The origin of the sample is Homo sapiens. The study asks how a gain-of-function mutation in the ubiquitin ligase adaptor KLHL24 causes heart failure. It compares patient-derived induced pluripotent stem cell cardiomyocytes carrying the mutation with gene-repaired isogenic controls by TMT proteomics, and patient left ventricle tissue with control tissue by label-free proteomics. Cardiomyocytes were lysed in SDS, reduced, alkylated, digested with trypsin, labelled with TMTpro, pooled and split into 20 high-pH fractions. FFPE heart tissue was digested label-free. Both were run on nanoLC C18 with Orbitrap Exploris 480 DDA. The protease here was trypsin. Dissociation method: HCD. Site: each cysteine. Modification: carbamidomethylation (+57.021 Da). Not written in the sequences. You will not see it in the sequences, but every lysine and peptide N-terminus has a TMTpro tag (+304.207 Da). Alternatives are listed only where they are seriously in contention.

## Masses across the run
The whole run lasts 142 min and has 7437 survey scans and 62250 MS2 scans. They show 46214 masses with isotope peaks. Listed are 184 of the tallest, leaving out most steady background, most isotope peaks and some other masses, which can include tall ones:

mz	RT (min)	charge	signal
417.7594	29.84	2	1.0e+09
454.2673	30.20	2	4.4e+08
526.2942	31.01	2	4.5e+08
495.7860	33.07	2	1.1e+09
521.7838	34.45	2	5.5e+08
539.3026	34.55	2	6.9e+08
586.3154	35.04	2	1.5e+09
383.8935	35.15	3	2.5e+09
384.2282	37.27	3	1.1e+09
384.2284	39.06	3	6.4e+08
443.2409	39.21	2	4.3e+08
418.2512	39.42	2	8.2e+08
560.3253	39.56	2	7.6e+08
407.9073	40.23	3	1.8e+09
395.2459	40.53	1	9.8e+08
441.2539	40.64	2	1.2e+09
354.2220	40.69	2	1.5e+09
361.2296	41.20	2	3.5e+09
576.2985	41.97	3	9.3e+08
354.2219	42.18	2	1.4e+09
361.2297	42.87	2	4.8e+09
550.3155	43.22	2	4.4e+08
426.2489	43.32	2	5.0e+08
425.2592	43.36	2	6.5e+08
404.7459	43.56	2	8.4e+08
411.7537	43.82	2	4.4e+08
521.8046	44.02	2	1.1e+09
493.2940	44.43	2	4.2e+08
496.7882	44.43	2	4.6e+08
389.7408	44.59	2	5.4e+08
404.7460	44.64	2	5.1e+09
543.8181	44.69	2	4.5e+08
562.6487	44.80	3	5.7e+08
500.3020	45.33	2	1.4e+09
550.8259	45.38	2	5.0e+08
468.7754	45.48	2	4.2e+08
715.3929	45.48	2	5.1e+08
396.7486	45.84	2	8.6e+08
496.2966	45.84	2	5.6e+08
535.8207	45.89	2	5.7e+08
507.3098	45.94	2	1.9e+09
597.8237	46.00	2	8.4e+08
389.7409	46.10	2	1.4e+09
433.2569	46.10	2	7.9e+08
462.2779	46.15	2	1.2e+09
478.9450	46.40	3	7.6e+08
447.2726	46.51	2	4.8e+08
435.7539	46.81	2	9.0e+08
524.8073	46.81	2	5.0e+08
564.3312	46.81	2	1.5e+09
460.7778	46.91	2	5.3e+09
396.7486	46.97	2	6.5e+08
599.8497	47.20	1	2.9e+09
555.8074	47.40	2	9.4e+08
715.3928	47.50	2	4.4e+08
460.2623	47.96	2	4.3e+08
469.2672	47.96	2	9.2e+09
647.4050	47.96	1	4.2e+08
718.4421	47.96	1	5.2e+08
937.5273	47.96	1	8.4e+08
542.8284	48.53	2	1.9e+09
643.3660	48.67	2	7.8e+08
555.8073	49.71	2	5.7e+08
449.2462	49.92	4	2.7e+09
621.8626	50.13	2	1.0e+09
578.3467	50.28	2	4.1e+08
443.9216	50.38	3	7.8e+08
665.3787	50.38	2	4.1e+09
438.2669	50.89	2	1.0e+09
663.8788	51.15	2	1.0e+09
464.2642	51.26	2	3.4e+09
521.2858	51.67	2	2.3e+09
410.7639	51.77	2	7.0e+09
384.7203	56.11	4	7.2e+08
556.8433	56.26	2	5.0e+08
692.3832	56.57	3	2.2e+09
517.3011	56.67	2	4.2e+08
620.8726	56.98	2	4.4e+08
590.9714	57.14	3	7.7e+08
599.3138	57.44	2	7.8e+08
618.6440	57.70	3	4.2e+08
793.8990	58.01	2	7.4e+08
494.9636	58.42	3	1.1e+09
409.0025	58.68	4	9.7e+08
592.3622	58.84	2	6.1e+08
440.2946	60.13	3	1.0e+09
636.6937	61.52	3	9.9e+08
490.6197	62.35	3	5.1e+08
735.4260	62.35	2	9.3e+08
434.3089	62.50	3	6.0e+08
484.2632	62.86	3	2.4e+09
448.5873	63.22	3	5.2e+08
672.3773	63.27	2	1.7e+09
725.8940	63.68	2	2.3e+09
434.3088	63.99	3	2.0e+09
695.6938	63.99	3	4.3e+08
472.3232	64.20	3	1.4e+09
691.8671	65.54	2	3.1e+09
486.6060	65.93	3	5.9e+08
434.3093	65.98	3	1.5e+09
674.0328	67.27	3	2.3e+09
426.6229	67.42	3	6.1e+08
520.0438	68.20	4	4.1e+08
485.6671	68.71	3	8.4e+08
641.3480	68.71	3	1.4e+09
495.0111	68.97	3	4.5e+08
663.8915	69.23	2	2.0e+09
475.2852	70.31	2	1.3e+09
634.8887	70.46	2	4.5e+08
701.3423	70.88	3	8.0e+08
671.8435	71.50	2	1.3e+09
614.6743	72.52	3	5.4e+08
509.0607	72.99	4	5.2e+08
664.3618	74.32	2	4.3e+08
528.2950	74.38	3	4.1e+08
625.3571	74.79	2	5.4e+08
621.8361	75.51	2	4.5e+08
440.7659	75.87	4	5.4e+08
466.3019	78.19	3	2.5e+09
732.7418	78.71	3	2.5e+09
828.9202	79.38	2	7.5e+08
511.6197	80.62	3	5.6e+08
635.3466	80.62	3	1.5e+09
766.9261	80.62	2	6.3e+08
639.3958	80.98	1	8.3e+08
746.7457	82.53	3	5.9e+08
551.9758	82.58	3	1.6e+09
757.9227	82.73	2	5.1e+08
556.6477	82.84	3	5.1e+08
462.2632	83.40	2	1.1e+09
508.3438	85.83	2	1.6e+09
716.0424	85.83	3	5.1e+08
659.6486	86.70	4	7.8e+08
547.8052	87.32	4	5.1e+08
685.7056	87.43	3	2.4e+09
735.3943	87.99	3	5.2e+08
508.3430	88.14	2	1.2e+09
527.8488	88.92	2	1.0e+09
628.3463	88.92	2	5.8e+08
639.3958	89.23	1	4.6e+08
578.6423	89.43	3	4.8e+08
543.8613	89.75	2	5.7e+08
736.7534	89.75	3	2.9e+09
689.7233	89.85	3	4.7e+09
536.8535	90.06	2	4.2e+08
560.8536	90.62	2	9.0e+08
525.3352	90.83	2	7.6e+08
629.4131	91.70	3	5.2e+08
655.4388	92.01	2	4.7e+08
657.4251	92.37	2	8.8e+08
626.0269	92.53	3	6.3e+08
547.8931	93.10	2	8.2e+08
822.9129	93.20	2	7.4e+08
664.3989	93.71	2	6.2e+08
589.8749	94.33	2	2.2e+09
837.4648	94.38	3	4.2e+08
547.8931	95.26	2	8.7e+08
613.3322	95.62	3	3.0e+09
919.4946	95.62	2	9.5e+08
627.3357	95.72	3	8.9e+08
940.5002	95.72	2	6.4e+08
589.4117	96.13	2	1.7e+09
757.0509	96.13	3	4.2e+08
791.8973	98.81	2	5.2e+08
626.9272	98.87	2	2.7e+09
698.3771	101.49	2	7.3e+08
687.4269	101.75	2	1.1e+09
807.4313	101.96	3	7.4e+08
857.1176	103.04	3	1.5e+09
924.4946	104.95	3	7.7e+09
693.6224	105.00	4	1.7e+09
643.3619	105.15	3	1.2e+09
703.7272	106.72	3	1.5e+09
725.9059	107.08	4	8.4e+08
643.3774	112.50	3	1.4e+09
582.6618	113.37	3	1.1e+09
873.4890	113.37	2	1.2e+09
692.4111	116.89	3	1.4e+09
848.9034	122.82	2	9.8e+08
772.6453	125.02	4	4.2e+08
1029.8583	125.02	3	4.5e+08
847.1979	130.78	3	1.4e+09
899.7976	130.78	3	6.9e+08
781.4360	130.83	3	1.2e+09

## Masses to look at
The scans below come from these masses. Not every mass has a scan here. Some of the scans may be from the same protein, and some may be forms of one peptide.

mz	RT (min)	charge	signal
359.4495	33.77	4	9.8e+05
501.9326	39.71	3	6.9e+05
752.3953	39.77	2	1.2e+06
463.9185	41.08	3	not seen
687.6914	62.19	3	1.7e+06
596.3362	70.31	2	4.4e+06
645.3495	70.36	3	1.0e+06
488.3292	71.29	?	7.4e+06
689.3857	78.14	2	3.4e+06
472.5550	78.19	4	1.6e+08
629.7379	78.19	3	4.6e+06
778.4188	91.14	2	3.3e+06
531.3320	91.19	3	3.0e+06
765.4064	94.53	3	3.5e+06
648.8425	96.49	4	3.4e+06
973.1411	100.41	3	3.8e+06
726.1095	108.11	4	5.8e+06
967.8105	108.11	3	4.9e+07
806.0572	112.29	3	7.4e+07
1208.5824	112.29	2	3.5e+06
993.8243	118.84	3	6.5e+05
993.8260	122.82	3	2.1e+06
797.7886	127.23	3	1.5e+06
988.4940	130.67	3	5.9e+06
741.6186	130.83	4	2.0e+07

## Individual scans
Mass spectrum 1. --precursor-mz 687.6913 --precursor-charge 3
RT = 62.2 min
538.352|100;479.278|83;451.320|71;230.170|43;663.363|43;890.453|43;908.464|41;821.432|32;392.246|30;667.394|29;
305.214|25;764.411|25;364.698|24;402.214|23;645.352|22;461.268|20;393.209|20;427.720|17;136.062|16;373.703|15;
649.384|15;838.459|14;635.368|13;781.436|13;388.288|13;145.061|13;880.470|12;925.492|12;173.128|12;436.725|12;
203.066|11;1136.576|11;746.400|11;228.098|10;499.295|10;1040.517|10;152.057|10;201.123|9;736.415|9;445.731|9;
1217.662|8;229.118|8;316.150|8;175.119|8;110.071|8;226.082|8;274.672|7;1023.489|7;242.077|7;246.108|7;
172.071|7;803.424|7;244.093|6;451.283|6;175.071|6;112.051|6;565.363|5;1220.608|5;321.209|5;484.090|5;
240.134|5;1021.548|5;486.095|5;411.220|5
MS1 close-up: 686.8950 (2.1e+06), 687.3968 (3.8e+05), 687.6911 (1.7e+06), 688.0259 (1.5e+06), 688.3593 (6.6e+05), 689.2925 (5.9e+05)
Assignment: SSPSTGSLDSGNESK (0.99)
From: Arf-GAP with coiled-coil, ANK repeat and PH domain-containing protein 2 (ACAP2, Q15057)
Peaks accounted for: y1 (451.320), y2 (538.352), y3 (667.394), y4 (781.436), y5 (838.459), y6 (925.492), y7 (1040.517), b1 (392.246), b2 (479.278), b4 (663.363), b5 (764.411), b6 (821.432), b7 (908.464), b8 (1021.548), b9 (1136.576), y3-H2O (649.384), y5-NH3^2 (411.220), y7-NH3 (1023.489), b2-H2O (461.268), b4-H2O (645.352), b5-H2O (746.400), b6-H2O (803.424), b7-H2O (890.453), a2 (451.283), a4 (635.368), a5 (736.415), a7 (880.470), int(GS) (145.061), int(GN) (172.071), int(SL-CO) (173.128), int(DS-CO) (175.071), int(SL) (201.123), int(DS) (203.066), int(NE-H2O) (226.082), int(STG-H2O) (228.098), int(LD) (229.118), int(NE) (244.093), int(STG) (246.108), int(SLD) (316.150), intact tag (305.214)

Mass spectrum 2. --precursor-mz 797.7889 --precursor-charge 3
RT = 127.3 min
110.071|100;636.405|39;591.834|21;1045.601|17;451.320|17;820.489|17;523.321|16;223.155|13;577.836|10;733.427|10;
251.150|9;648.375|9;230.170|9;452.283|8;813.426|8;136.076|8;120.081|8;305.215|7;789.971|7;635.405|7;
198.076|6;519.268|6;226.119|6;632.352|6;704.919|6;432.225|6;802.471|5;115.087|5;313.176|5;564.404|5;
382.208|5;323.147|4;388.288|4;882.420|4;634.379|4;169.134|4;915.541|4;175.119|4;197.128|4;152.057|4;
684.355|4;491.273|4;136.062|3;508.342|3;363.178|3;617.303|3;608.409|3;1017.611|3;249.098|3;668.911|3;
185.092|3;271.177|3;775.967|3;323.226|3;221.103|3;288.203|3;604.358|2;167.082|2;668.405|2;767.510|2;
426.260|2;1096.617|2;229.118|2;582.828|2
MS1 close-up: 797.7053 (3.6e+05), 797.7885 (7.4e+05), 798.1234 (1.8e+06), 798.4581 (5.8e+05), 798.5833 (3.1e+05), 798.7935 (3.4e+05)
Assignment: FALPSPQHILGLPVGQHIY (0.99)
From: NADH-cytochrome b5 reductase 3 (CYB5R3, P00387)
Peaks accounted for: y3 (432.225), y5 (617.303), y7 (813.426), y10 (1096.617), b1 (452.283), b2 (523.321), b3 (636.405), b5 (820.489), b7 (1045.601), b8^2 (591.834), b9^2 (648.375), b10^2 (704.919), b11^2 (733.427), b12^2 (789.971), b8-H2O^2 (582.828), a3 (608.409), a7 (1017.611), int(PS-H2O) (167.082), int(PV-CO) (169.134), int(PS) (185.092), int(PV) (197.128), int(HI-CO) (223.155), int(PQ) (226.119), int(HI) (251.150), int(GQH) (323.147), int(PQH) (363.178), int(PVGQ) (382.208), int(PVGQH) (519.268), int(PVGQHI) (632.352), immonium H (110.071), immonium F (120.081), immonium Y (136.076), intact tag (305.215)

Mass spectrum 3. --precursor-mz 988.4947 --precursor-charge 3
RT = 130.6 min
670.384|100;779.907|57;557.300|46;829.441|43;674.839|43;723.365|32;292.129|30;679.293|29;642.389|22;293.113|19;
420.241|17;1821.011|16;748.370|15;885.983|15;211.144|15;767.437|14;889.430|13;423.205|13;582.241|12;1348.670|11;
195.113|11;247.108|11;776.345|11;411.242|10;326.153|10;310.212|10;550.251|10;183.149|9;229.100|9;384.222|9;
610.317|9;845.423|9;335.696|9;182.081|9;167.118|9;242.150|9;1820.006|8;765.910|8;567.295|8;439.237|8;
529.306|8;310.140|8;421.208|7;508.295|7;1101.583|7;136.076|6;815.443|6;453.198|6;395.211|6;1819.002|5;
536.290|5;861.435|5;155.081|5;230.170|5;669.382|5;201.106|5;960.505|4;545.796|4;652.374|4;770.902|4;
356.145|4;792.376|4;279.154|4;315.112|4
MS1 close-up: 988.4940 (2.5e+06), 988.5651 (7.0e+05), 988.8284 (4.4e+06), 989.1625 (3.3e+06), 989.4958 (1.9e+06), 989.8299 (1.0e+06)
Assignment: DHLPPPEEEPLVLMCGPPPMIQY (0.99)
From: NADH-cytochrome b5 reductase 3 (CYB5R3, P00387)
Peaks accounted for: y1 (182.081), y2 (310.140), y6 (748.370), y7 (845.423), b1 (420.241), b2 (557.300), b2^2 (279.154), b3 (670.384), b3^2 (335.696), b4 (767.437), b4^2 (384.222), b7^2 (545.796), b8^2 (610.317), b9 (1348.670), b9^2 (674.839), b10^2 (723.365), b11^2 (779.907), b12^2 (829.441), b13^2 (885.983), y2-H2O (292.129), y2-NH3 (293.113), b3-H2O (652.374), b11-H2O^2 (770.902), a2 (529.306), a3 (642.389), int(GP) (155.081), int(PP-CO) (167.118), int(LP-CO) (183.149), int(PP) (195.113), int(PM-CO) (201.106), int(LP) (211.144), int(PM) (229.100), int(IQ) (242.150), int(PLV) (310.212), int(CGP) (315.112), int(PPM) (326.153), int(PEE) (356.145), int(PPPE) (421.208), int(PPPM) (423.205), int(PPMI) (439.237), int(PPEE) (453.198), int(PPPMI) (536.290), int(PPPEE) (550.251), int(PPMIQ) (567.295), int(PPEEE) (582.241), int(PPPEEE) (679.293), immonium Y (136.076)

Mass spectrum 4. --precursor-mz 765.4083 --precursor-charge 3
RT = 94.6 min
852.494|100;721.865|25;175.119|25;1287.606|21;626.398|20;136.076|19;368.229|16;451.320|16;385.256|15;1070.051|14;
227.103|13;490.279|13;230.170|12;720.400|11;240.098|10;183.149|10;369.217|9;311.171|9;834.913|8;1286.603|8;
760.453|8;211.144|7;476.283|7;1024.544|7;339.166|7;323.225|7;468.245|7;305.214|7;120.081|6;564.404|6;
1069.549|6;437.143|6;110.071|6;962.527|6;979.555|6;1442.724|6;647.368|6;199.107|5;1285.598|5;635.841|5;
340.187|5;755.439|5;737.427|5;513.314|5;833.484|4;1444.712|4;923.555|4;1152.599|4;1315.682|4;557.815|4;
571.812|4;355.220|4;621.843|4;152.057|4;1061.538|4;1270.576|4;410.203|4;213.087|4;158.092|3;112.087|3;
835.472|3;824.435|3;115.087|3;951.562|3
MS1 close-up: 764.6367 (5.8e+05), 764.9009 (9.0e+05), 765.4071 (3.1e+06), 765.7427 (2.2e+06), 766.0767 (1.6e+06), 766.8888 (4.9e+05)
Assignment: RFEIEYQGDPELQPIR (0.99)
From: Sphingomyelin phosphodiesterase 4 (SMPD4, Q9NXE4)
Peaks accounted for: y1 (175.119), y3 (385.256), y4 (513.314), y5 (626.398), y6 (755.439), y7 (852.494), y9 (1024.544), y10 (1152.599), y12 (1444.712), b3 (737.427), b3^2 (369.217), b5 (979.555), b5^2 (490.279), b6^2 (571.812), b7^2 (635.841), b9 (1442.724), b9^2 (721.865), b11^2 (834.913), y1-NH3 (158.092), y3-NH3 (368.229), y7-NH3 (835.472), b3-NH3 (720.400), b4-NH3 (833.484), b5-NH3 (962.527), a5 (951.562), int(PI-CO) (183.149), int(PE-CO) (199.107), int(PI) (211.144), int(DP) (213.087), int(PE) (227.103), int(PEL) (340.187), int(PELQ) (468.245), immonium R-NH3 (112.087), immonium F (120.081), immonium Y (136.076), intact tag (305.214)

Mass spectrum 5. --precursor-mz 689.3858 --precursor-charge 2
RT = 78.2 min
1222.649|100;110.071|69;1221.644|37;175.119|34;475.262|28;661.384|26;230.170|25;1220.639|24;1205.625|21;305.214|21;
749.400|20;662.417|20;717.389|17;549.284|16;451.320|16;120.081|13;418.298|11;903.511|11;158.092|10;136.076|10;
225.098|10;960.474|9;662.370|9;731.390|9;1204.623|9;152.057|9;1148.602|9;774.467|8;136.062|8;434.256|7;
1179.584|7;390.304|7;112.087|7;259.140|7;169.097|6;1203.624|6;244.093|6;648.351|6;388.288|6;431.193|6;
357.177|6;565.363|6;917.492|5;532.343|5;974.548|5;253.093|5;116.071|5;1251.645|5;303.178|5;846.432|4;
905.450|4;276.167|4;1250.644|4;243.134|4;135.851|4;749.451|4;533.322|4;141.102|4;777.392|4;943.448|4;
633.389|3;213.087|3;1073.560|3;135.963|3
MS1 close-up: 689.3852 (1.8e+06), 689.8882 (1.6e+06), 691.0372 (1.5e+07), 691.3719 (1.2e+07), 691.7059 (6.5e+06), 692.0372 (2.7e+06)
Assignment: LNELEAQTR (0.99)
From: Lysine-specific demethylase 5B (KDM5B, Q9UGL1) (or a close relative)
Peaks accounted for: y1 (175.119), y2 (276.167), y4 (475.262), y6 (717.389), y7 (846.432), y8 (960.474), b1 (418.298), b2 (532.343), b3 (661.384), b4 (774.467), b5 (903.511), b6 (974.548), y1-NH3 (158.092), y2-NH3 (259.140), y8-NH3 (943.448), a1 (390.304), a3 (633.389), int(NEL) (357.177), immonium R-NH3 (112.087), intact tag (305.214)

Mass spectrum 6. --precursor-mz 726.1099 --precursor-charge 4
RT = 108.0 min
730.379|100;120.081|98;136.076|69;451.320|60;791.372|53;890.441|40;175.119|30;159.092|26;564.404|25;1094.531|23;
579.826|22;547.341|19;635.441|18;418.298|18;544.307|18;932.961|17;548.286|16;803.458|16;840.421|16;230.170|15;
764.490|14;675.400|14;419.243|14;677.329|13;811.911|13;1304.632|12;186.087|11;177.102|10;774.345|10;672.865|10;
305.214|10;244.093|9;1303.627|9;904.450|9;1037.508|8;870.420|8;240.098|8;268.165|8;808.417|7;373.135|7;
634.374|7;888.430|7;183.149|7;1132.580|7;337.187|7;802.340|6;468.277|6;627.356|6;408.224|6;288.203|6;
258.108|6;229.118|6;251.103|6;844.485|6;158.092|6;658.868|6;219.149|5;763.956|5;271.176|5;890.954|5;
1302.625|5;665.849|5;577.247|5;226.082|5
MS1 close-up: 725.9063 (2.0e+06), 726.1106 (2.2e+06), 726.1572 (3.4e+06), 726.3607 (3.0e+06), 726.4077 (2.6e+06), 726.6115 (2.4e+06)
Assignment: TLDRAPEAWDYGQGFVNEEMIR (0.98)
From: NADH-cytochrome b5 reductase 3 (CYB5R3, P00387)
Peaks accounted for: y1 (175.119), y2 (288.203), y3 (419.243), y4 (548.286), y5 (677.329), y6 (791.372), y7 (890.441), y8 (1037.508), y9 (1094.531), b3 (634.374), b7^2 (544.307), b8^2 (579.826), b9^2 (672.865), b10^2 (730.379), b11^2 (811.911), b12^2 (840.421), b13^2 (904.450), b14^2 (932.961), y1-NH3 (158.092), y2-NH3 (271.176), y6-NH3 (774.345), b5-NH3 (844.485), int(GQ) (186.087), int(NE-H2O) (226.082), int(LD) (229.118), int(NE) (244.093), int(NEE) (373.135), immonium F (120.081), immonium Y (136.076), immonium W (159.092), intact tag (305.214)

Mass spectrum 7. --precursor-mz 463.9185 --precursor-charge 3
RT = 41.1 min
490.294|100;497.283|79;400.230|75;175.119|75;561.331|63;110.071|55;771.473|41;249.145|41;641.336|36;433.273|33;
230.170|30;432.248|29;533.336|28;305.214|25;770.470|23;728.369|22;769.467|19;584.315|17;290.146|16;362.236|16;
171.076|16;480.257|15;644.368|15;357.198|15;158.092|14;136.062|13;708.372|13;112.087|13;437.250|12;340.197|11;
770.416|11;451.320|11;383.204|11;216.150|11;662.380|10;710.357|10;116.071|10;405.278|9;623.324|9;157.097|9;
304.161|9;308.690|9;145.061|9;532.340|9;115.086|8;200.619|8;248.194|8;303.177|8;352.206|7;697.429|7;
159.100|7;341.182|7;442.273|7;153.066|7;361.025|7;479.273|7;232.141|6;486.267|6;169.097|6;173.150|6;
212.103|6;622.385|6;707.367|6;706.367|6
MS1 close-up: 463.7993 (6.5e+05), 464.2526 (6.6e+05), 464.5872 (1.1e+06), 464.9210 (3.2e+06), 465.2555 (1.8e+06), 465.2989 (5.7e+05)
Assignment: GAGATSGSPPAGR (0.99)
From: Methylated-DNA--protein-cysteine methyltransferase (MGMT, P16455)
Peaks accounted for: y1 (175.119), y2 (232.141), y3 (303.177), y4 (400.230), y4^2 (200.619), y5 (497.283), y5^2 (249.145), y6 (584.315), y7 (641.336), y8 (728.369), b1 (362.236), b2 (433.273), b3 (490.294), b4 (561.331), b5 (662.380), y1-NH3 (158.092), y4-NH3 (383.204), y5-NH3 (480.257), y7-H2O (623.324), y8-H2O (710.357), b5-H2O (644.368), a2 (405.278), a4 (533.336), int(SG) (145.061), int(PA) (169.097), immonium R-NH3 (112.087), intact tag (305.214)

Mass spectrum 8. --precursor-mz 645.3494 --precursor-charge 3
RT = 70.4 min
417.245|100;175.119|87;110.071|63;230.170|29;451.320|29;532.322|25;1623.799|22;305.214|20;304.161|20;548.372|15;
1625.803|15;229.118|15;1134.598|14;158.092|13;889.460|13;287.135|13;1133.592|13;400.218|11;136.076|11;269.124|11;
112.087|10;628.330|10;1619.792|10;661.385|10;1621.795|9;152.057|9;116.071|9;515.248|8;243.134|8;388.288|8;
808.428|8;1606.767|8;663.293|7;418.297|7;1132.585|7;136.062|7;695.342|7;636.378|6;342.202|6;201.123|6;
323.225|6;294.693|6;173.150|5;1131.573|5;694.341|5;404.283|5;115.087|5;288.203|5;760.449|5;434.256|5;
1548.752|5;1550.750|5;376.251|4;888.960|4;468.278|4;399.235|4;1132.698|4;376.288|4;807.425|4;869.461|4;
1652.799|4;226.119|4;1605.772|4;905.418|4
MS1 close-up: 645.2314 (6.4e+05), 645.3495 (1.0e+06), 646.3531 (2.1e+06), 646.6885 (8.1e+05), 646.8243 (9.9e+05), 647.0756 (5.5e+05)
Assignment: YEKLETEEER (0.99)
From: Beta-adrenergic receptor kinase 1 (GRK2, P25098)
Peaks accounted for: y1 (175.119), y2 (304.161), y5 (663.293), y7 (905.418), b1 (468.278), b5^2 (636.378), y1-NH3 (158.092), y2-NH3 (287.135), b8-NH3^2 (807.425), immonium R-NH3 (112.087), immonium Y (136.076), intact tag (305.214)

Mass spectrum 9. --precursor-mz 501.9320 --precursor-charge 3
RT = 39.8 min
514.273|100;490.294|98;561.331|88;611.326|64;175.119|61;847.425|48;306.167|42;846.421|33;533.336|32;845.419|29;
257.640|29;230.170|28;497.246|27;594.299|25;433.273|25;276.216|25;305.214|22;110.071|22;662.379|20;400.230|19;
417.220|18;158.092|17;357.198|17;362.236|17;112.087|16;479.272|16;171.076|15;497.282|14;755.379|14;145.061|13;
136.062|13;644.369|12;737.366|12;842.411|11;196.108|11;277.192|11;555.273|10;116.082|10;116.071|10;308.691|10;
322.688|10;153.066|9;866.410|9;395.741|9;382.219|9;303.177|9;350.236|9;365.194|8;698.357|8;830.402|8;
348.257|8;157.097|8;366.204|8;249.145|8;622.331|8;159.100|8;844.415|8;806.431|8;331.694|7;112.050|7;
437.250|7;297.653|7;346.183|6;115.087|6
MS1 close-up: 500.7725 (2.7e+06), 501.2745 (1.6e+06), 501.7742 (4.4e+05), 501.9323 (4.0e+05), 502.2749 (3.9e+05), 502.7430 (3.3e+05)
Compared with scan 7, this peptide measures about 114.04 Da heavier. The peaks in common include that scan's b1, b2, b3, b4 and b5. Moved by the same mass, divided by the ion's charge: scan 7's y2 to 346.183 (y3 here), y3 to 417.220 (y4 here), y4 to 514.273 (y5 here), y4^2 to 257.640 (y5^2 here), y5 to 611.326 (y6 here).
Assignment: GAGATSGSPPAGRN (0.99)
From: Methylated-DNA--protein-cysteine methyltransferase (MGMT, P16455)
Peaks accounted for: y3 (346.183), y4 (417.220), y5 (514.273), y5^2 (257.640), y6 (611.326), y6^2 (306.167), y7 (698.357), y8 (755.379), y9 (842.411), b1 (362.236), b2 (433.273), b3 (490.294), b4 (561.331), b5 (662.379), b7 (806.431), y5-NH3 (497.246), y6-NH3 (594.299), y6-NH3^2 (297.653), y8-H2O (737.366), b5-H2O (644.369), a4 (533.336), int(SG) (145.061), int(PAGR) (382.219), int(PPAGR) (479.272), immonium R-NH3 (112.087), intact tag (305.214)

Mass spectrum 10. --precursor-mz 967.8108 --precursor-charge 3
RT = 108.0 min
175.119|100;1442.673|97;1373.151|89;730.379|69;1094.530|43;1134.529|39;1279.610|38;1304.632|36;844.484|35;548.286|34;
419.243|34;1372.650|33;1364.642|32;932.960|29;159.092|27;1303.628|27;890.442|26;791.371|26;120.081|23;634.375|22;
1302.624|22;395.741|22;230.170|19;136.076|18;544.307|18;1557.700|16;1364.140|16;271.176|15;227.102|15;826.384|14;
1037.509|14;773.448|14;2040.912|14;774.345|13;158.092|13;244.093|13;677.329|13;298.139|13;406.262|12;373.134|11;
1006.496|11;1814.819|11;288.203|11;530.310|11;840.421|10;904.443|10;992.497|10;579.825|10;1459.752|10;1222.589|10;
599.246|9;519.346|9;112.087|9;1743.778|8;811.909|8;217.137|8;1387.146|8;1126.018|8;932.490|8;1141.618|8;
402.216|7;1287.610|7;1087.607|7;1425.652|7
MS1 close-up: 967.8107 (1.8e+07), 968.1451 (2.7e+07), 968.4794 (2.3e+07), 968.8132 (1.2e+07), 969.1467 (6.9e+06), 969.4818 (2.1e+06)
Same neutral mass as scan 6, at another charge and at about the same time. Recurring here: that scan's y2, y3, y4, y5, y6, y7, y8 and y9.
Assignment: TLDRAPEAWDYGQGFVNEEMIR (0.99)
From: NADH-cytochrome b5 reductase 3 (CYB5R3, P00387)
Peaks accounted for: y1 (175.119), y2 (288.203), y3 (419.243), y4 (548.286), y5 (677.329), y6 (791.371), y7 (890.442), y8 (1037.509), y9 (1094.530), y10 (1222.589), y11 (1279.610), y12 (1442.673), y13 (1557.700), y14 (1743.778), y15 (1814.819), y17 (2040.912), y19^2 (1134.529), b1 (406.262), b2 (519.346), b3 (634.375), b4^2 (395.741), b7 (1087.607), b7^2 (544.307), b8^2 (579.825), b10 (1459.752), b10^2 (730.379), b11^2 (811.909), b12^2 (840.421), b13^2 (904.443), b14^2 (932.960), b15^2 (1006.496), y1-NH3 (158.092), y2-NH3 (271.176), y3-NH3 (402.216), y6-NH3 (774.345), y12-NH3 (1425.652), y19-NH3^2 (1126.018), b4-NH3 (773.448), b5-NH3 (844.484), b8-NH3 (1141.618), int(PE) (227.102), int(NE) (244.093), int(APE) (298.139), int(NEE) (373.134), int(PEAWD) (599.246), immonium R-NH3 (112.087), immonium F (120.081), immonium Y (136.076), immonium W (159.092)

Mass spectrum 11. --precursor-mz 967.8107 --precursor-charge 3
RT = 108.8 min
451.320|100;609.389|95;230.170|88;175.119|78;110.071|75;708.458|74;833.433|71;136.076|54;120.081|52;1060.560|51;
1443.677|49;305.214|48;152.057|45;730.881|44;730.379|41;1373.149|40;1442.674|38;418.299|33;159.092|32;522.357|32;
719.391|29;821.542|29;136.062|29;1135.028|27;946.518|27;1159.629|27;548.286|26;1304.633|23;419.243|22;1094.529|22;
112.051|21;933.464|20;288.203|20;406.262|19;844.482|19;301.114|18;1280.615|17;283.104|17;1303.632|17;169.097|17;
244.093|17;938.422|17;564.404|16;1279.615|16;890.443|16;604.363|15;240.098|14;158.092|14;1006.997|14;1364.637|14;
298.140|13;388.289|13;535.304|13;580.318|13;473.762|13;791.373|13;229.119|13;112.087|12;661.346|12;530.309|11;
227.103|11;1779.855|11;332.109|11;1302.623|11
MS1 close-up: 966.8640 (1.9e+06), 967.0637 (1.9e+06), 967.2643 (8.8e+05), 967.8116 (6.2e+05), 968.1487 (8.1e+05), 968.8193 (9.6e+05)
The same neutral mass as scan 6, at another charge. Shared peaks include scan 6's b10^2, y1, y2, y3, y4, y6, y7 and y9.
Assignment: TLDRAPEAWDYGQGFVNEEMIR (0.90)
From: NADH-cytochrome b5 reductase 3 (CYB5R3, P00387)
Peaks accounted for: y1 (175.119), y2 (288.203), y3 (419.243), y4 (548.286), y6 (791.373), y7 (890.443), y9 (1094.529), y11 (1279.615), y12 (1442.674), b1 (406.262), b10^2 (730.379), y1-NH3 (158.092), b5-NH3 (844.482), b7-H2O^2 (535.304), int(APE) (298.140), immonium R-NH3 (112.087), immonium F (120.081), immonium Y (136.076), immonium W (159.092), intact tag (305.214), b10^2 isotope (730.881), y11 isotope (1280.615), y12 isotope (1443.677)

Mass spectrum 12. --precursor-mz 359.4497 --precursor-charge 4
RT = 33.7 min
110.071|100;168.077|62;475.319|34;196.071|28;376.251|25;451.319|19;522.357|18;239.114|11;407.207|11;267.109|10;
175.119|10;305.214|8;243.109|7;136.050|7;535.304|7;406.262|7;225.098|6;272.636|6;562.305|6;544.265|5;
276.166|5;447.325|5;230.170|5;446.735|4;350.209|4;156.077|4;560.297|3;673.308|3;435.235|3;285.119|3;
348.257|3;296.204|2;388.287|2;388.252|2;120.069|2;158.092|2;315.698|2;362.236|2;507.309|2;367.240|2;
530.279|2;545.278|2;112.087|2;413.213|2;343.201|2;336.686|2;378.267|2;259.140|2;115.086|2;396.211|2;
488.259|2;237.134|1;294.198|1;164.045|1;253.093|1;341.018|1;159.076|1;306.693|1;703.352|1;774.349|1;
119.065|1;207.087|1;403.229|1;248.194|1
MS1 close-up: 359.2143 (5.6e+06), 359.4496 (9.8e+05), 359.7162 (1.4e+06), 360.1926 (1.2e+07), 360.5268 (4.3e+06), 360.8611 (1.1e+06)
Assignment: THTAERPYR (0.80)
From: Zinc finger protein 358 (ZNF358, Q9NW07), if the peptide is right
Peaks accounted for: y1 (175.119), y3 (435.235), y6^2 (396.211), y7^2 (446.735), b1 (406.262), y1-NH3 (158.092), y5-NH3 (703.352), a1 (378.267), immonium H (110.071), immonium R-NH3 (112.087), intact tag (305.214)

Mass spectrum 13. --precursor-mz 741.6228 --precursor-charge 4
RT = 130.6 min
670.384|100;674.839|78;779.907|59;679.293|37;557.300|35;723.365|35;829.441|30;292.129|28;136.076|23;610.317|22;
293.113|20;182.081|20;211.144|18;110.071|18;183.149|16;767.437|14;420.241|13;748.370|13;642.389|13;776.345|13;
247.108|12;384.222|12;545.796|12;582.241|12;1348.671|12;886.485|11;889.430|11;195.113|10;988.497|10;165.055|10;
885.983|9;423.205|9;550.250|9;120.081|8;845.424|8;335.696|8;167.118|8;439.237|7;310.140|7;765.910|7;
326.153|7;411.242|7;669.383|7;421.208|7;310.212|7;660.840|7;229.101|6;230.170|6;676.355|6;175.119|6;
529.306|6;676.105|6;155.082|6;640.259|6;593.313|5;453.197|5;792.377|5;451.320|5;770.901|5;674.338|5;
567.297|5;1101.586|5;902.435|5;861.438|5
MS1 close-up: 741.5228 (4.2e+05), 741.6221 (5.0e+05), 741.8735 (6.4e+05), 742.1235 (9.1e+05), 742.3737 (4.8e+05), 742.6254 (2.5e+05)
Same neutral mass as scan 3, in a different charge state and at about the same time. Shared peaks include that scan's b10^2, b11^2, b12^2, b13^2, y1, y2, y6 and y7.
Assignment: DHLPPPEEEPLVLMCGPPPMIQY (0.99)
From: NADH-cytochrome b5 reductase 3 (CYB5R3, P00387)
Peaks accounted for: y1 (182.081), y2 (310.140), y6 (748.370), y7 (845.424), b1 (420.241), b2 (557.300), b3 (670.384), b3^2 (335.696), b4 (767.437), b4^2 (384.222), b7^2 (545.796), b8^2 (610.317), b9 (1348.671), b9^2 (674.839), b10^2 (723.365), b11^2 (779.907), b12^2 (829.441), b13^2 (885.983), y2-H2O (292.129), y2-NH3 (293.113), b11-H2O^2 (770.901), a2 (529.306), a3 (642.389), p^3 (988.497), int(GP) (155.082), int(PP-CO) (167.118), int(LP-CO) (183.149), int(PP) (195.113), int(LP) (211.144), int(PM) (229.101), int(PLV) (310.212), int(PPM) (326.153), int(PPPE) (421.208), int(PPPM) (423.205), int(PPMI) (439.237), int(PPEE) (453.197), int(PPPEE) (550.250), int(PPMIQ) (567.297), int(PPEEE) (582.241), int(PPPEEE) (679.293), immonium H (110.071), immonium Y (136.076), b13^2 isotope (886.485)

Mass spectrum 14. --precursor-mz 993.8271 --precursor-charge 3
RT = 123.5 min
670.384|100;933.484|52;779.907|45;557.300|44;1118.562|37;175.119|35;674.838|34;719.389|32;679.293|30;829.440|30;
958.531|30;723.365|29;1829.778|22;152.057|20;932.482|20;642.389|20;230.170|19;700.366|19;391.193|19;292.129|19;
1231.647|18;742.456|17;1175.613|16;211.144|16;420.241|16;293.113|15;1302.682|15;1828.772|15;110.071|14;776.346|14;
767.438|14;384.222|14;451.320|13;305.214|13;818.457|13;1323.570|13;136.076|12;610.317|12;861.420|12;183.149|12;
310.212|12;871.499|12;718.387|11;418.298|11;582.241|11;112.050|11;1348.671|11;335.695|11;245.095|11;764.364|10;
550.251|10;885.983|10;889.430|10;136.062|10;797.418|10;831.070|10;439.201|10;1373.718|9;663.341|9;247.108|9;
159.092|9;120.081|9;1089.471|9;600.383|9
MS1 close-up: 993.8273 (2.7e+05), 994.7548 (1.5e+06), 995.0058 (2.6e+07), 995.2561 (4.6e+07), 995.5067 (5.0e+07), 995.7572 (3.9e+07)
Relative to scan 3, this peptide measures about 16.00 Da heavier. The peaks in common include scan 3's b4^2, b8^2, b9, b9^2, b10^2, b11^2, b12^2 and b13^2. Moved by the same mass: that scan's y6 to 764.364, y7 to 861.420.
Assignment: DHLPPPEEEPLVLMCGPPPM(+15.99)IQY (0.60); else DHLPPPEEEPLVLMCGPP(+15.99)PMIQY (0.20); else DHLPPPEEEPLVLMCGPPP(+15.99)MIQY (0.20)
From: NADH-cytochrome b5 reductase 3 (CYB5R3, P00387)
Fragments explained for the first candidate: y6 (764.364), y7 (861.420), b1 (420.241), b2 (557.300), b3 (670.384), b3^2 (335.695), b4 (767.438), b4^2 (384.222), b8^2 (610.317), b9 (1348.671), b9^2 (674.838), b10^2 (723.365), b11^2 (779.907), b12^2 (829.440), b13^2 (885.983), y2-H2O (292.129), y2-NH3 (293.113), y6-CH4SO (700.366), y7-CH4SO (797.418), a3 (642.389), int(PLV) (310.212), int(PPPM(+15.99)) (439.201), int(PPPEE) (550.251), int(PPEEE) (582.241), int(PPPEEE) (679.293), immonium H (110.071), immonium Y (136.076), intact tag (305.214)

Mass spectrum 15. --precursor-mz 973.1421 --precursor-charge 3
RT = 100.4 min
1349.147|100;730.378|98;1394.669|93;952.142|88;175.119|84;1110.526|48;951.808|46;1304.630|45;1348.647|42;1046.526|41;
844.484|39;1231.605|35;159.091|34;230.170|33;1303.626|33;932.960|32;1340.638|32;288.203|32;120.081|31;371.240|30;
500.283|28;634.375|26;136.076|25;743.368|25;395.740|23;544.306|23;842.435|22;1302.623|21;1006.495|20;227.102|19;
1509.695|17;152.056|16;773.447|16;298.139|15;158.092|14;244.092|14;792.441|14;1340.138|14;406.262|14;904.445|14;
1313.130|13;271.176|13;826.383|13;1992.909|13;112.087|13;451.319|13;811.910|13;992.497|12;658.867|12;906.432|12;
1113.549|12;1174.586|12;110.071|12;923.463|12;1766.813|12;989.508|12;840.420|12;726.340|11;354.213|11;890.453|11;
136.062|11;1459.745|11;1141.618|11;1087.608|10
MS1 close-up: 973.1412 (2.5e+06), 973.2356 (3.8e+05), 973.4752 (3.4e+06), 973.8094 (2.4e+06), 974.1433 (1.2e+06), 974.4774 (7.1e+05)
Relative to scan 10, this peptide measures about 15.99 Da heavier. The peaks in common include scan 10's b10^2, b11^2, b12^2, b13^2, b14^2, b15^2, y1 and y2. Shifted by that mass: that scan's y7 to 906.432, y9 to 1110.526.
Assignment: TLDRAPEAWDYGQGFVNEEM(+15.99)IR (0.99)
From: NADH-cytochrome b5 reductase 3 (CYB5R3, P00387)
Peaks accounted for: y1 (175.119), y2 (288.203), y7 (906.432), y9 (1110.526), b1 (406.262), b3 (634.375), b4^2 (395.740), b7 (1087.608), b7^2 (544.306), b10 (1459.745), b10^2 (730.378), b11^2 (811.910), b12^2 (840.420), b13^2 (904.445), b14^2 (932.960), b15^2 (1006.495), y1-NH3 (158.092), y2-NH3 (271.176), y3-CH4SO (371.240), y4-CH4SO (500.283), y6-CH4SO (743.368), y7-CH4SO (842.435), y8-CH4SO (989.508), y9-CH4SO (1046.526), y10-CH4SO (1174.586), y11-CH4SO (1231.605), y12-CH4SO (1394.669), y13-CH4SO (1509.695), y15-CH4SO (1766.813), y17-CH4SO (1992.909), b4-NH3 (773.447), b5-NH3 (844.484), b8-NH3 (1141.618), p-CH4SO^3 (951.808), int(APE) (298.139), immonium R-NH3 (112.087), immonium F (120.081), immonium Y (136.076), immonium W (159.091), p-CH4SO^3 isotope (952.142)

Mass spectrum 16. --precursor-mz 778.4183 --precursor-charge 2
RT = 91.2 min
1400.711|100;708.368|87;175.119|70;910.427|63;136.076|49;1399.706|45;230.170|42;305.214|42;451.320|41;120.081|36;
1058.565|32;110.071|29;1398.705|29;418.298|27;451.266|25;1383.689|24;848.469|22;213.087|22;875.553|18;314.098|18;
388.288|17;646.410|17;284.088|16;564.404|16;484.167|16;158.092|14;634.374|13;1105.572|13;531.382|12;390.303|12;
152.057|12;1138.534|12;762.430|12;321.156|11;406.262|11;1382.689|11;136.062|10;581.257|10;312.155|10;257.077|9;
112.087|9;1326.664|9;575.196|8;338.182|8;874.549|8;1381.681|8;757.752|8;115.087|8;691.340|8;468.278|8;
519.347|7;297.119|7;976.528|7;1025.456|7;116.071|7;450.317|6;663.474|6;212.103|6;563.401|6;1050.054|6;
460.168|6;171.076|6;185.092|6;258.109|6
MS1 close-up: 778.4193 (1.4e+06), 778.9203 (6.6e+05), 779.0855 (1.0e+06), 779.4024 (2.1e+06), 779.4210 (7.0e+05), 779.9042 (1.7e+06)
Assignment: LLDSDQELYR (0.99)
From: Beta-adrenergic receptor kinase 1 (GRK2, P25098)
Peaks accounted for: y1 (175.119), y2 (338.182), y3 (451.266), y5 (708.368), y7 (910.427), y8 (1025.456), y9 (1138.534), b1 (418.298), b2 (531.382), b3 (646.410), b5 (848.469), b6 (976.528), b7 (1105.572), y1-NH3 (158.092), y2-NH3 (321.156), y5-NH3 (691.340), a1 (390.303), int(SDQE) (460.168), immonium R-NH3 (112.087), immonium Y (136.076), intact tag (305.214)

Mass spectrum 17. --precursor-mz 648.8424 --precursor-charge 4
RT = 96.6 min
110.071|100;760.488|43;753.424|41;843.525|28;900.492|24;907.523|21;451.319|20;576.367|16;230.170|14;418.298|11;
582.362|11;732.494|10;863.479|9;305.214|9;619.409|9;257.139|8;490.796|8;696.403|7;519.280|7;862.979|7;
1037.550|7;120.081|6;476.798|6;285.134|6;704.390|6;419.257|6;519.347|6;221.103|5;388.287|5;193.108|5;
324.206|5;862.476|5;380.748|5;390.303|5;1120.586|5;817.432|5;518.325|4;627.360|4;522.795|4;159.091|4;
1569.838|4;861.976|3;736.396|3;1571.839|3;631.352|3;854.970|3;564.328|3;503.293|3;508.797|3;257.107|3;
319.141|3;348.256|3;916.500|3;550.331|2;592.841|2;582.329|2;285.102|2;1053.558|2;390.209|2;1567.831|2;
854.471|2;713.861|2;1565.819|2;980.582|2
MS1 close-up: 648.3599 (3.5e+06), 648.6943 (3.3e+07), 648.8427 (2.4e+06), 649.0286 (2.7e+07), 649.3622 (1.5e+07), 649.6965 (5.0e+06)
Assignment: NVEGVEEVHELHVWQLAGSR (0.99)
From: Proton-coupled zinc antiporter SLC30A1 (SLC30A1, Q9Y6M5)
Peaks accounted for: y4 (390.209), y5 (503.293), y6 (631.352), y7 (817.432), y8 (916.500), y9 (1053.558), b1 (419.257), b2 (518.325), b4 (704.390), b10^2 (713.861), immonium H (110.071), immonium W (159.091), intact tag (305.214)
Probably co-isolated: LTGAIM(+15.99)HFGNMK/3 at m/z 648.69, with y1 (451.319), b2 (519.347), b3 (576.367), y2 (582.362), y3 (696.403), y4 (753.424), b5 (760.488), y5 (900.492), b6 (907.523), y6 (1037.550)

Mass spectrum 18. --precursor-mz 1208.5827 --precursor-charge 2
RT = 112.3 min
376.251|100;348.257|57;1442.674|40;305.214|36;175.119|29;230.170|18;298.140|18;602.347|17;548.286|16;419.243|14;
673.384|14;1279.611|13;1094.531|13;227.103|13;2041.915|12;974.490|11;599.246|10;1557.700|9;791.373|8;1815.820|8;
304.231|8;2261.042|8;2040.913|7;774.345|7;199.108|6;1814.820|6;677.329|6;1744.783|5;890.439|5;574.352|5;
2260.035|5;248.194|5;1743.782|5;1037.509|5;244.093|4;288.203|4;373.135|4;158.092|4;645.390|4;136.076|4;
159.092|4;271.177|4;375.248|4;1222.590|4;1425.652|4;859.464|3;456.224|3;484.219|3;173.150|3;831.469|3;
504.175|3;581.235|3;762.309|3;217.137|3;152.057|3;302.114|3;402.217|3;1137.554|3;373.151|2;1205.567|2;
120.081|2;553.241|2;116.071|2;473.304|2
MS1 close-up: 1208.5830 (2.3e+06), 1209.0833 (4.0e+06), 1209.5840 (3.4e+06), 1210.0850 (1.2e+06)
Relative to scan 11, the neutral mass is about 485.26 Da lighter. Recurring here: that scan's y2, y3, y4, y6, y7, y9, y11 and y12.
Assignment: APEAWDYGQGFVNEEMIR (0.99)
From: NADH-cytochrome b5 reductase 3 (CYB5R3, P00387)
Peaks accounted for: y1 (175.119), y2 (288.203), y3 (419.243), y4 (548.286), y5 (677.329), y6 (791.373), y7 (890.439), y8 (1037.509), y9 (1094.531), y10 (1222.590), y11 (1279.611), y12 (1442.674), y13 (1557.700), y14 (1743.782), y15 (1814.820), y17 (2040.913), b1 (376.251), b2 (473.304), b3 (602.347), b4 (673.384), b5 (859.464), b6 (974.490), b7 (1137.554), y1-NH3 (158.092), y2-NH3 (271.177), y3-NH3 (402.217), y6-NH3 (774.345), y10-NH3 (1205.567), y12-NH3 (1425.652), a1 (348.257), a3 (574.352), a4 (645.390), a5 (831.469), int(PE-CO) (199.108), int(PE) (227.103), int(NE) (244.093), int(PEA) (298.140), int(WD) (302.114), int(NEE) (373.135), int(AWD) (373.151), int(PEAW) (484.219), int(NEEM) (504.175), int(PEAWD) (599.246), int(PEAWDY) (762.309), immonium F (120.081), immonium Y (136.076), immonium W (159.092), intact tag (305.214), y14 isotope (1744.783), y15 isotope (1815.820), y17 isotope (2041.915)

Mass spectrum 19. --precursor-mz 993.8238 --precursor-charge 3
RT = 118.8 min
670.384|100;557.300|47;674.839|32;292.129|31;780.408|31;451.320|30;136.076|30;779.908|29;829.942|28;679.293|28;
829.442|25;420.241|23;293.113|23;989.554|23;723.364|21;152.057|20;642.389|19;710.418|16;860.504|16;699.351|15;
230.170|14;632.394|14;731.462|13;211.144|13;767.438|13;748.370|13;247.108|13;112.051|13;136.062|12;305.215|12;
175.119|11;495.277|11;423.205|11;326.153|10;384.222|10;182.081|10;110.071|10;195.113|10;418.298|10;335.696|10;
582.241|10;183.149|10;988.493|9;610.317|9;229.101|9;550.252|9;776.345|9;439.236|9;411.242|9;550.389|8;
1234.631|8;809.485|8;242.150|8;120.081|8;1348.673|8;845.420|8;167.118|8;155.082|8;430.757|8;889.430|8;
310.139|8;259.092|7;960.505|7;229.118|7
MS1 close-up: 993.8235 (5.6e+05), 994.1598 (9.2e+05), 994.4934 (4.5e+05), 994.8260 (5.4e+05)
Relative to scan 3, the neutral mass is about 15.99 Da heavier. The peaks in common include scan 3's b9^2, b10^2, b11^2, b12^2, y1, y2, y6 and y7.
Assignment: DHLPPPEEEPLVLM(+15.99)CGPPPMIQY (0.95)
From: NADH-cytochrome b5 reductase 3 (CYB5R3, P00387)
Peaks accounted for: y1 (182.081), y2 (310.139), y6 (748.370), y7 (845.420), b1 (420.241), b2 (557.300), b3 (670.384), b3^2 (335.696), b4 (767.438), b4^2 (384.222), b8^2 (610.317), b9 (1348.673), b9^2 (674.839), b10^2 (723.364), b11^2 (779.908), b12^2 (829.442), y2-H2O (292.129), y2-NH3 (293.113), a3 (642.389), int(GP) (155.082), int(PP-CO) (167.118), int(LP-CO) (183.149), int(PP) (195.113), int(LP) (211.144), int(PM) (229.101), int(IQ) (242.150), int(EE) (259.092), int(PPM) (326.153), int(PPPM) (423.205), int(PPMI) (439.236), int(PPPEE) (550.252), int(PPEEE) (582.241), int(PPPEEE) (679.293), immonium H (110.071), immonium Y (136.076), intact tag (305.215), b11^2 isotope (780.408), b12^2 isotope (829.942)

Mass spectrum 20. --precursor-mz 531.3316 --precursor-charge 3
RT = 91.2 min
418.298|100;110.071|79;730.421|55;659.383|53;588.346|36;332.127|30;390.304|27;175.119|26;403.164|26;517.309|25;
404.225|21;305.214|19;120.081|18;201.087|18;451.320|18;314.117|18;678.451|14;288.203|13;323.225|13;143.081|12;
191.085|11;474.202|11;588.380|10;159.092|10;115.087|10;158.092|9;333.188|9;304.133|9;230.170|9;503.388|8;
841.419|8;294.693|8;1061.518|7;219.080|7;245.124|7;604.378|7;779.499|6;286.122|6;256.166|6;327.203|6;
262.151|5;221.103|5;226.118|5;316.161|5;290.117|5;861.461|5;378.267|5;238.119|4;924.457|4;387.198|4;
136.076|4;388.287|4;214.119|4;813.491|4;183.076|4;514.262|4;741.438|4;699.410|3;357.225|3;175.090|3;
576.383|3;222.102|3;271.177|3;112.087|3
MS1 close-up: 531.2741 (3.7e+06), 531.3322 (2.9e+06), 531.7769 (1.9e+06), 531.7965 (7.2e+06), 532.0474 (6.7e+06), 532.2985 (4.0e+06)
Assignment: LLFTPQHK (0.95)
From: Fermitin family homolog 1 (FERMT1, Q9BQL6)
Peaks accounted for: y1 (451.320), y2 (588.380), y2^2 (294.693), y4 (813.491), b1 (418.298), b3 (678.451), b4 (779.499), y3-NH3 (699.410), a1 (390.304), a2 (503.388), immonium H (110.071), immonium F (120.081), intact tag (305.214)

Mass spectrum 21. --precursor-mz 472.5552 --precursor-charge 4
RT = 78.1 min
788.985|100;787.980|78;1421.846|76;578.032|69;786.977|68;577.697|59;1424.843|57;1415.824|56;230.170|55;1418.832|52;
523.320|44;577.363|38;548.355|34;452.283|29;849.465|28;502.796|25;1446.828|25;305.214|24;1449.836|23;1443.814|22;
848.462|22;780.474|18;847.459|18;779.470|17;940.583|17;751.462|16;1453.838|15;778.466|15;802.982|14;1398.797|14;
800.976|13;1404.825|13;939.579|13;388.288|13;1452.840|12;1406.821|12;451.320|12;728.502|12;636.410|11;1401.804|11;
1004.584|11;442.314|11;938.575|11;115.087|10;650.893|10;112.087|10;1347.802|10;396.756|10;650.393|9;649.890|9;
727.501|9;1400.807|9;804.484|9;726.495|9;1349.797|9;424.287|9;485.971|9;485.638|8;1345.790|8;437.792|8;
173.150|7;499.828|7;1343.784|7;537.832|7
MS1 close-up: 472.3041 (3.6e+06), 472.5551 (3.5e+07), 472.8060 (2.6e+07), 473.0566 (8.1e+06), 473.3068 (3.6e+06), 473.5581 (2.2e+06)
Assignment: FAIRPDKK (0.90)
From: NADH-cytochrome b5 reductase 3 (CYB5R3, P00387)
Peaks accounted for: y1 (451.320), y2^2 (442.314), y3^2 (499.828), y4^2 (548.355), b1 (452.283), b2 (523.320), b3 (636.410), b4^2 (396.756), b6 (1004.584), b6^2 (502.796), a1 (424.287), immonium R-NH3 (112.087), intact tag (305.214)

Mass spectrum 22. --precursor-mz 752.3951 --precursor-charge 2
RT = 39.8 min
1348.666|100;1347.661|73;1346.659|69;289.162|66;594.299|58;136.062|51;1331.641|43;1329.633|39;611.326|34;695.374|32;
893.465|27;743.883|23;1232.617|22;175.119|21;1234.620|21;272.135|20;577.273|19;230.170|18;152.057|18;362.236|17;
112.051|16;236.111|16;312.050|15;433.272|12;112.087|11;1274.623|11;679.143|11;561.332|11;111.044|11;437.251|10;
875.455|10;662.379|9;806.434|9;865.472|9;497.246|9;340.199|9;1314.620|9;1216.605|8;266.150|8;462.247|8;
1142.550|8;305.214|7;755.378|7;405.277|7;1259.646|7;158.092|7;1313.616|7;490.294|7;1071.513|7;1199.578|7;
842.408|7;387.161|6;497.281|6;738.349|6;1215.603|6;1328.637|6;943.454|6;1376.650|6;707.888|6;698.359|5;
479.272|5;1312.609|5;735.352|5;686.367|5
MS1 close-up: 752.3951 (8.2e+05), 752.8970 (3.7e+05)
The same neutral mass as scan 9, at another charge and at about the same time. Shared peaks include scan 9's b3, b4, b5, b7, y6, y7, y8 and y9.
Assignment: GAGATSGSPPAGRN (0.99)
From: Methylated-DNA--protein-cysteine methyltransferase (MGMT, P16455)
Peaks accounted for: y2 (289.162), y6 (611.326), y7 (698.359), y8 (755.378), y9 (842.408), y10 (943.454), y12 (1071.513), y13 (1142.550), b1 (362.236), b2 (433.272), b3 (490.294), b4 (561.332), b5 (662.379), b7 (806.434), b8 (893.465), b13^2 (686.367), y2-NH3 (272.135), y5-NH3 (497.246), y6-NH3 (594.299), y8-NH3 (738.349), b8-H2O (875.455), a2 (405.277), a8 (865.472), p-NH3^2 (743.883), int(PPA) (266.150), int(PPAGR) (479.272), immonium R-NH3 (112.087), intact tag (305.214)

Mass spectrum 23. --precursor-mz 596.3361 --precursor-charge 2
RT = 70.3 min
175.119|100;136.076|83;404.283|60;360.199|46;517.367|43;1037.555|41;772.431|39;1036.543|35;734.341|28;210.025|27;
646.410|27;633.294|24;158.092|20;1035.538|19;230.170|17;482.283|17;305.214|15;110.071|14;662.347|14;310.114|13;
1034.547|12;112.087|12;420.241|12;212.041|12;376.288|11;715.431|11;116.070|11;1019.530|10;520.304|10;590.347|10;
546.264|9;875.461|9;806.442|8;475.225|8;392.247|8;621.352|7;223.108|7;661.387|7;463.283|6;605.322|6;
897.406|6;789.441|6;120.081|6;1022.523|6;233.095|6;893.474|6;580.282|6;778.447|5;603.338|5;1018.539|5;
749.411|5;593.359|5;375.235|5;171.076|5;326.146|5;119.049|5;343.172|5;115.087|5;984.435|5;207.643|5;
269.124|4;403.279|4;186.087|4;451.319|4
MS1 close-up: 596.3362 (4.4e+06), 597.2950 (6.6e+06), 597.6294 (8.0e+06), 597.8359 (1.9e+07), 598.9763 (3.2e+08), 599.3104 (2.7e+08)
Assignment: DLGAQLDR (0.55)
From: Arf-GAP with coiled-coil, ANK repeat and PH domain-containing protein 2 (ACAP2, Q15057), if the peptide is right
Peaks accounted for: y1 (175.119), y7 (772.431), b1 (420.241), b3 (590.347), b4 (661.387), b5 (789.441), y1-NH3 (158.092), a1 (392.247), immonium R-NH3 (112.087), intact tag (305.214)
Probably co-isolated: VIECSYTSADGQR/3 at m/z 597.30, with y3 (360.199), y4 (475.225), b2 (517.367), y5 (546.264), y6 (633.294), b3 (646.410), y7 (734.341), b4 (806.442), b5 (893.474), y8 (897.406), y9 (984.435)

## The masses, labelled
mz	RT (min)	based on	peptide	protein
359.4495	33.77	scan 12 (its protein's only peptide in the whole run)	THTAERPYR (uncertain)	ZNF358, if the peptide is right (rests on one peptide)
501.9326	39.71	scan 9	GAGATSGSPPAGRN	MGMT
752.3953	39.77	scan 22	GAGATSGSPPAGRN	MGMT
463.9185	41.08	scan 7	GAGATSGSPPAGR	MGMT
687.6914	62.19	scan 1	SSPSTGSLDSGNESK	ACAP2
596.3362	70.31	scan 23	DLGAQLDR (uncertain)	ACAP2, if the peptide is right
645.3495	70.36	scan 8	YEKLETEEER	GRK2
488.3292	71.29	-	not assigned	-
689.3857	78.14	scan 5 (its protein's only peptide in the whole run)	LNELEAQTR	KDM5B (or a close relative) (rests on one peptide)
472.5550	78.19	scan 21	FAIRPDKK	CYB5R3
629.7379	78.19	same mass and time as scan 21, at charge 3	FAIRPDKK	CYB5R3
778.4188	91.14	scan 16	LLDSDQELYR	GRK2
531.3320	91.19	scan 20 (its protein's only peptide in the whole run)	LLFTPQHK	FERMT1 (rests on one peptide)
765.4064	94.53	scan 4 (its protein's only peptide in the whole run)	RFEIEYQGDPELQPIR	SMPD4 (rests on one peptide)
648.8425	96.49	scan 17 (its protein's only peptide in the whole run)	NVEGVEEVHELHVWQLAGSR	SLC30A1 (rests on one peptide)
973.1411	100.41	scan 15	TLDRAPEAWDYGQGFVNEEM(+15.99)IR	CYB5R3
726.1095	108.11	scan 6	TLDRAPEAWDYGQGFVNEEMIR	CYB5R3
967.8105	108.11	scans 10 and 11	TLDRAPEAWDYGQGFVNEEMIR	CYB5R3
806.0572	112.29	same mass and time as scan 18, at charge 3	APEAWDYGQGFVNEEMIR	CYB5R3
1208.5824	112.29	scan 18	APEAWDYGQGFVNEEMIR	CYB5R3
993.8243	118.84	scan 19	DHLPPPEEEPLVLM(+15.99)CGPPPMIQY	CYB5R3
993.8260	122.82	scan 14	DHLPPPEEEPLVLMCGPPPM(+15.99)IQY (site uncertain)	CYB5R3
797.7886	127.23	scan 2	FALPSPQHILGLPVGQHIY	CYB5R3
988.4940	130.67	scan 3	DHLPPPEEEPLVLMCGPPPMIQY	CYB5R3
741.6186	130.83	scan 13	DHLPPPEEEPLVLMCGPPPMIQY	CYB5R3

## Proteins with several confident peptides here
- Scans 2, 3, 6, 10, 11, 13, 14, 15, 18, 19 and 21: 5 peptides of NADH-cytochrome b5 reductase 3 (CYB5R3, P00387). These scans cover residues 62-80, 157-164 and 238-282 of its 301 residues.
- Scans 7, 9 and 22: 2 peptides of Methylated-DNA--protein-cysteine methyltransferase (MGMT, P16455). These scans cover residues 194-207 of its 207 residues.
- Scans 8 and 16: 2 peptides of Beta-adrenergic receptor kinase 1 (GRK2, P25098). These scans cover residues 92-101 and 498-507 of its 689 residues.